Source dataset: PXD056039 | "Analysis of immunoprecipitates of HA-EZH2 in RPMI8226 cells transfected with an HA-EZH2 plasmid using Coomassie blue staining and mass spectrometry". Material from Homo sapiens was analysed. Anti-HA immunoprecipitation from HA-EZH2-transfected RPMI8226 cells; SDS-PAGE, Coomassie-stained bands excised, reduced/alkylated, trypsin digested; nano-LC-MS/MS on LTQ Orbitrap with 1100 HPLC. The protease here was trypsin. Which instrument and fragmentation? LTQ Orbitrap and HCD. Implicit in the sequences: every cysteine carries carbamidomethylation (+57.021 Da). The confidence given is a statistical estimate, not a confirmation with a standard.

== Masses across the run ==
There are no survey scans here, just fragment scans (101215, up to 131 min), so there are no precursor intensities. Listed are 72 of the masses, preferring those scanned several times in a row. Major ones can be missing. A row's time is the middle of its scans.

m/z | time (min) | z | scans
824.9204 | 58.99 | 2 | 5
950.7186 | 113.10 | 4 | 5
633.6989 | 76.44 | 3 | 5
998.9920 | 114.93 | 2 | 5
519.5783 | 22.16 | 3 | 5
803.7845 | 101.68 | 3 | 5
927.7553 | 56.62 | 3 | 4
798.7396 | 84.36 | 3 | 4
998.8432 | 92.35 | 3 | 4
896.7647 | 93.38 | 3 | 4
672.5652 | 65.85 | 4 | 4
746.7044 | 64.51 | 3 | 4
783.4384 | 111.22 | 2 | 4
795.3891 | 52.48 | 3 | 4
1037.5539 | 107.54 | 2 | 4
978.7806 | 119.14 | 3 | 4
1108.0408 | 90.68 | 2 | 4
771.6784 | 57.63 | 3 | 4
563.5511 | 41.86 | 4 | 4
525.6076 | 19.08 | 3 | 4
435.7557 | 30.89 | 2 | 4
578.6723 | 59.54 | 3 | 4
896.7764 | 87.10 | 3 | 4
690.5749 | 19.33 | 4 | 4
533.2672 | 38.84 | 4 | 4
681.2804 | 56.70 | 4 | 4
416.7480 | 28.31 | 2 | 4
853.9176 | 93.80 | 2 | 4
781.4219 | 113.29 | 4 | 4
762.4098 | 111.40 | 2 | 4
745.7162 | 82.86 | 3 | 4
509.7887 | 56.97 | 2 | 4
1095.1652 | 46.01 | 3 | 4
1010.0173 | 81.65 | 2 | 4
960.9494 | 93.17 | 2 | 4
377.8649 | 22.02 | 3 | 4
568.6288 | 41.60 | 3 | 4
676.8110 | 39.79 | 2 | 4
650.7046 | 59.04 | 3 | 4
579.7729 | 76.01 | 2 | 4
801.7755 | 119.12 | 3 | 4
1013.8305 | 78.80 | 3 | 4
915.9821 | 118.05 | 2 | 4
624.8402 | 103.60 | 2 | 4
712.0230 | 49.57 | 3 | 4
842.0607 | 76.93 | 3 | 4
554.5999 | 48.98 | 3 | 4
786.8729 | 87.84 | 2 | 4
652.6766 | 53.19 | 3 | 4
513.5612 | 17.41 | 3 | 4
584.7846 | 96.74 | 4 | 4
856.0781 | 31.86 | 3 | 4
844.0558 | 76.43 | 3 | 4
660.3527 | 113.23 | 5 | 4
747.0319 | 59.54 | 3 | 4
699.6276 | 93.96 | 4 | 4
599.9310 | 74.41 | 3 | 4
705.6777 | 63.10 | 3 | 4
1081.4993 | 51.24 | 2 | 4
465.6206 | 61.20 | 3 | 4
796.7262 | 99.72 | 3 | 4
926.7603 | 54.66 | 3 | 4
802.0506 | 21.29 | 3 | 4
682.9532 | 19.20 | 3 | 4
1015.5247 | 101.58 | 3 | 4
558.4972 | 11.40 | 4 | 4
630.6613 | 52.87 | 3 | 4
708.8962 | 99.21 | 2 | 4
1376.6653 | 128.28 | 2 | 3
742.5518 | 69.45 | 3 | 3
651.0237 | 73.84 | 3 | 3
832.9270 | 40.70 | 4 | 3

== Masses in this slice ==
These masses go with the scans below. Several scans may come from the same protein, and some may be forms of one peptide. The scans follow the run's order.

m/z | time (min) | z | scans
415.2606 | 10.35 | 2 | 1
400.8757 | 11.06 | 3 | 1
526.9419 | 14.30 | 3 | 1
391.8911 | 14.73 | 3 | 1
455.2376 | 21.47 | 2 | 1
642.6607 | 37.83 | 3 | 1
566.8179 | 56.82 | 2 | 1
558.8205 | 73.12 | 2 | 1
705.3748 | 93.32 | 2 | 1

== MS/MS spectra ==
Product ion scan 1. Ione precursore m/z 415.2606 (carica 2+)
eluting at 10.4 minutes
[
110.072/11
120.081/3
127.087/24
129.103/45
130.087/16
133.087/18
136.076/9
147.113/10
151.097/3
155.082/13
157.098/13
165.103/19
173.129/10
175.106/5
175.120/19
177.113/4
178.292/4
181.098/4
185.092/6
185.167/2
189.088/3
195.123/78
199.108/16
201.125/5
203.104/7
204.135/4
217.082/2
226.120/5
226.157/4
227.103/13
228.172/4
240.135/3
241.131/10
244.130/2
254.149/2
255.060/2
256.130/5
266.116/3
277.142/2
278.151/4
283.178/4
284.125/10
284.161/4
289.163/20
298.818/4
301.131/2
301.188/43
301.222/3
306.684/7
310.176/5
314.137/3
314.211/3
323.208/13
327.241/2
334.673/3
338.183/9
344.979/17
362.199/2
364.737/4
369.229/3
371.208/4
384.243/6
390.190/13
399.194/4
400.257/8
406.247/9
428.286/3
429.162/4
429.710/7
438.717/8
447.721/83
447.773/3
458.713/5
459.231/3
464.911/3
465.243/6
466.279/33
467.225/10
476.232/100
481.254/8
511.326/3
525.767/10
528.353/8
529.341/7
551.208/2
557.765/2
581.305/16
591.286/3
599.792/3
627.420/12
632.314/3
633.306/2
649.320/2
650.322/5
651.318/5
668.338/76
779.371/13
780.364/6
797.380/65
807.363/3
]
Match: TTVKVPGK (prob. 0.90)
Labelled peaks:
| m/z | ion |
|---|---|
| 129.10 | y1-H2O |
| 301.19 | y3 |
| 130.09 | y1-NH3 |
| 627.42 | y6 |
| 147.11 | y1 |
| 400.26 | y4 |
| 528.35 | y5 |
| 203.10 | b2 |
| 529.34 | b5 |
| 185.09 | b2-H2O |
| 175.11 | a2 |
| 283.18 | y3-H2O |
| 364.74 | y7++ |
| 204.14 | y2 |
| 284.16 | b3-H2O |
| 511.33 | b5-H2O |
| 314.21 | y6++ |

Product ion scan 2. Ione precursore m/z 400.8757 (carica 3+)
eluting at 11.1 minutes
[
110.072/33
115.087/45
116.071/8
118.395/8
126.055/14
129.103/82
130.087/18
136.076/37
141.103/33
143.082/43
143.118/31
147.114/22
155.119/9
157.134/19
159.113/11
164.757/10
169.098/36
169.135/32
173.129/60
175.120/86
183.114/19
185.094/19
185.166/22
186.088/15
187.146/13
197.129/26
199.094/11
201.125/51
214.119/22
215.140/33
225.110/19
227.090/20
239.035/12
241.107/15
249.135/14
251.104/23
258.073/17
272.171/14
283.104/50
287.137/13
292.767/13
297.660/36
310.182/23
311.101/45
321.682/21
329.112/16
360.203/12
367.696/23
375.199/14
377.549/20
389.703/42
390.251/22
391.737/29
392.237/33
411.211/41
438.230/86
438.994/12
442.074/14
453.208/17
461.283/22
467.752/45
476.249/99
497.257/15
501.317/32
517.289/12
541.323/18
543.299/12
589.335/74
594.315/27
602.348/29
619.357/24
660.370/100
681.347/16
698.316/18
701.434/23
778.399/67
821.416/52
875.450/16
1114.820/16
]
Match: LDPPPSPHANR (prob. 0.99)
Labelled peaks:
| m/z | ion |
|---|---|
| 476.25 | internal-PPPSP |
| 438.23 | y8++ |
| 175.12 | y1 |
| 778.40 | y7 |
| 201.13 | a2 |
| 389.70 | y7++ |
| 297.66 | y5++ |
| 110.07 | immonium H |
| 594.32 | y5 |
| 875.45 | y8 |
| 681.35 | y6 |
| 497.26 | y4 |
| 249.14 | y4++ |
| 360.20 | y3 |

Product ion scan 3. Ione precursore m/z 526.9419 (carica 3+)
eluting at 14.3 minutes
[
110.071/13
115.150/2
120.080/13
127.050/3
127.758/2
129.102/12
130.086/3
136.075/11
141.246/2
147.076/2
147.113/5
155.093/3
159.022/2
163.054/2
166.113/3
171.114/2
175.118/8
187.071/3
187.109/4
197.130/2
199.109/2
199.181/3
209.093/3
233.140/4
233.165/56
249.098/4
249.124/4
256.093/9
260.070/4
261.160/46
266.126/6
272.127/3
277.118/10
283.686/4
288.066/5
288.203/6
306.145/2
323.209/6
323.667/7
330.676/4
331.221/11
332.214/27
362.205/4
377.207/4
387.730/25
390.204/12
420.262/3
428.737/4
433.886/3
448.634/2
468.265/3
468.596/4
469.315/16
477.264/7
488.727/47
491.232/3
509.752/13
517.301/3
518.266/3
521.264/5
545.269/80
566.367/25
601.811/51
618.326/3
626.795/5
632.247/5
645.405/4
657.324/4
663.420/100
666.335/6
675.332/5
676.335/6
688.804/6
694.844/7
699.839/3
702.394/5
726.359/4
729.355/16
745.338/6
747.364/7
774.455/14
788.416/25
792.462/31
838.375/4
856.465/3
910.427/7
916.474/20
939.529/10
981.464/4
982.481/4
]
Match: KVVGDVAYDEAKER (prob. 0.45)
Labelled peaks:
| m/z | ion |
|---|---|
| 729.36 | y6-H2O |
| 136.08 | immonium Y |
| 175.12 | y1 |
| 910.43 | y7 |
| 747.36 | y6 |
| 676.34 | y12++ |
| 521.26 | p-NH3+++ |
| 626.80 | y11++ |
| 981.46 | y8 |
| 491.23 | y8++ |

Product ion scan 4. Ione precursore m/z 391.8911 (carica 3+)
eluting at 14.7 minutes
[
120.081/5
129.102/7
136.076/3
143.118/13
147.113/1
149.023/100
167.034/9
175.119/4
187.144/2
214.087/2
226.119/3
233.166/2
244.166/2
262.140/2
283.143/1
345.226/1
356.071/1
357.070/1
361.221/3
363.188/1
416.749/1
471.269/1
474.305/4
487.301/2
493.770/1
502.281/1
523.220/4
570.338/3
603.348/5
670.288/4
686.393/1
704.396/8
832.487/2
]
Match: GIGNKTEISVR (prob. 0.99)
Labelled peaks:
| m/z | ion |
|---|---|
| 143.12 | a2 |
| 704.40 | y6 |
| 603.35 | y5 |
| 175.12 | y1 |
| 474.31 | y4 |
| 361.22 | y3 |
| 832.49 | y7 |
| 493.77 | y9-NH3++ |
| 502.28 | y9++ |
| 416.75 | y7++ |

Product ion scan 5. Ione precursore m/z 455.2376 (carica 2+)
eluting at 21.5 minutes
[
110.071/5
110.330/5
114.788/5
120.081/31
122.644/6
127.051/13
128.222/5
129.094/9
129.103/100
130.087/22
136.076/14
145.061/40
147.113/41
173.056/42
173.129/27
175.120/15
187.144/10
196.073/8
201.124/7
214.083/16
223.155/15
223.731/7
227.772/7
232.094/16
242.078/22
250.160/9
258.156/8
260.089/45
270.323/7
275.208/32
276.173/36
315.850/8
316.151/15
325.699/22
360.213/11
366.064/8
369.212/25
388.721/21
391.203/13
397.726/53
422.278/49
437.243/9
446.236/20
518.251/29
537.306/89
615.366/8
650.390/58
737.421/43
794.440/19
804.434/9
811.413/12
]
Match: no confident match

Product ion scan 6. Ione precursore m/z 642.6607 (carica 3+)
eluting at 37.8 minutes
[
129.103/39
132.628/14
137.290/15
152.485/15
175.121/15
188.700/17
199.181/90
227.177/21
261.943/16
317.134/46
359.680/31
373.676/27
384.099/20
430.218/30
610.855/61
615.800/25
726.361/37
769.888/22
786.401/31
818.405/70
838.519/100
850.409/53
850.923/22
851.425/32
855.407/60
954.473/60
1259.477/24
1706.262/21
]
Match: LLPHM(+15.99)HNIVEYM(+15.99)LQR (prob. 0.90)
Labelled peaks:
| m/z | ion |
|---|---|
| 199.18 | a2 |
| 818.41 | y13-CH4SO++ |
| 954.47 | y7 |
| 855.41 | y6 |
| 850.41 | y13++ |
| 726.36 | y5 |
| 430.22 | b7++ |
| 227.18 | b2 |
| 175.12 | y1 |

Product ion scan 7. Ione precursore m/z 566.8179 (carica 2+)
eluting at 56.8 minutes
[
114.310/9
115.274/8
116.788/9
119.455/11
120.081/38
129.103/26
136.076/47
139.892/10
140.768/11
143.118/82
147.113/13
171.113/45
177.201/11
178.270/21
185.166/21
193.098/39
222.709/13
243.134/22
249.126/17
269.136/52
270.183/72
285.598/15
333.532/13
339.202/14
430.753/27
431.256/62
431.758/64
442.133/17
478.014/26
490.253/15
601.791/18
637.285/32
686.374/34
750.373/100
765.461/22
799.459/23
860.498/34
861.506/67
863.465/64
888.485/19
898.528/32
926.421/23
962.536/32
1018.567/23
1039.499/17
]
Match: GIVILM(+15.99)VDEK (prob. 0.99)
Labelled peaks:
| m/z | ion |
|---|---|
| 750.37 | y6 |
| 143.12 | a2 |
| 270.18 | b3 |
| 863.47 | y7 |
| 171.11 | b2 |
| 686.37 | y6-CH4SO |
| 637.29 | y5 |
| 962.54 | y8 |
| 898.53 | y8-CH4SO |
| 129.10 | y1-H2O |
| 799.46 | y7-CH4SO |
| 490.25 | y4 |
| 147.11 | y1 |

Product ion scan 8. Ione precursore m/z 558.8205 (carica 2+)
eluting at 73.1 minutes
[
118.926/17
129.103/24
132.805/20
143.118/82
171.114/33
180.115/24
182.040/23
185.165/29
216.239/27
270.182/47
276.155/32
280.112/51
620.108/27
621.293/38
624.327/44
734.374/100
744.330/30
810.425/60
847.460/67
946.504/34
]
Against scan 7, the neutral mass is about 15.99 Da lighter. Shared peaks include that scan's b2 and b3. Moved by the same mass: that scan's y5 to 621.29, y6 to 734.37, y7 to 847.46.
Match: GIVILMVDEK (prob. 0.99)
Labelled peaks:
| m/z | ion |
|---|---|
| 734.37 | y6 |
| 143.12 | a2 |
| 847.46 | y7 |
| 270.18 | b3 |
| 621.29 | y5 |
| 171.11 | b2 |
| 276.16 | y2 |
| 129.10 | y1-H2O |

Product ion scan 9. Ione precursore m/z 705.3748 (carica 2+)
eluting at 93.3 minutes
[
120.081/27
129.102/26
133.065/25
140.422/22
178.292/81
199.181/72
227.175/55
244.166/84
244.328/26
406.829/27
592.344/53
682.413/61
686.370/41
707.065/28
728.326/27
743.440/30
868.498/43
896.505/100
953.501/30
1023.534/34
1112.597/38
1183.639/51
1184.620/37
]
Match: GELQNWPDLLPK (prob. 0.85)
Labelled peaks:
| m/z | ion |
|---|---|
| 244.17 | y2 |
| 682.41 | y6 |
| 868.50 | y7 |
| 728.33 | b6 |
| 129.10 | y1-H2O |

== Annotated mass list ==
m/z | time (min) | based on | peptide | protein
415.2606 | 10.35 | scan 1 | TTVKVPGK | AGAP1 (or a close relative)
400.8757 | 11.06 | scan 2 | LDPPPSPHANR | AGAP1
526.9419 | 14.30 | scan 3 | KVVGDVAYDEAKER (only a guess) | MTHFD1, if the peptide is right
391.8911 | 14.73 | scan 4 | GIGNKTEISVR | NSD3
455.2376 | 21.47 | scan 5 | no label | -
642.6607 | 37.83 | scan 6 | LLPHM(+15.99)HNIVEYM(+15.99)LQR | TNPO1
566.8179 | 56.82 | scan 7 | GIVILM(+15.99)VDEK | MTREX
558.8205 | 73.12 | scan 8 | GIVILMVDEK | MTREX
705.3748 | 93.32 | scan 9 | GELQNWPDLLPK | TNPO1

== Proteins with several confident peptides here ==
- Scans 1 and 2: 2 peptides of Arf-GAP with GTPase, ANK repeat and PH domain-containing protein 1 (AGAP1, Q9UPQ3). These scans cover residues 401-408 and 516-526 of its 857 residues. 1 of the peptides could also come from a close relative.
- Scans 6 and 9: 2 peptides of Transportin-1 (TNPO1, Q92973). These scans cover residues 129-140 and 258-272 of its 898 residues.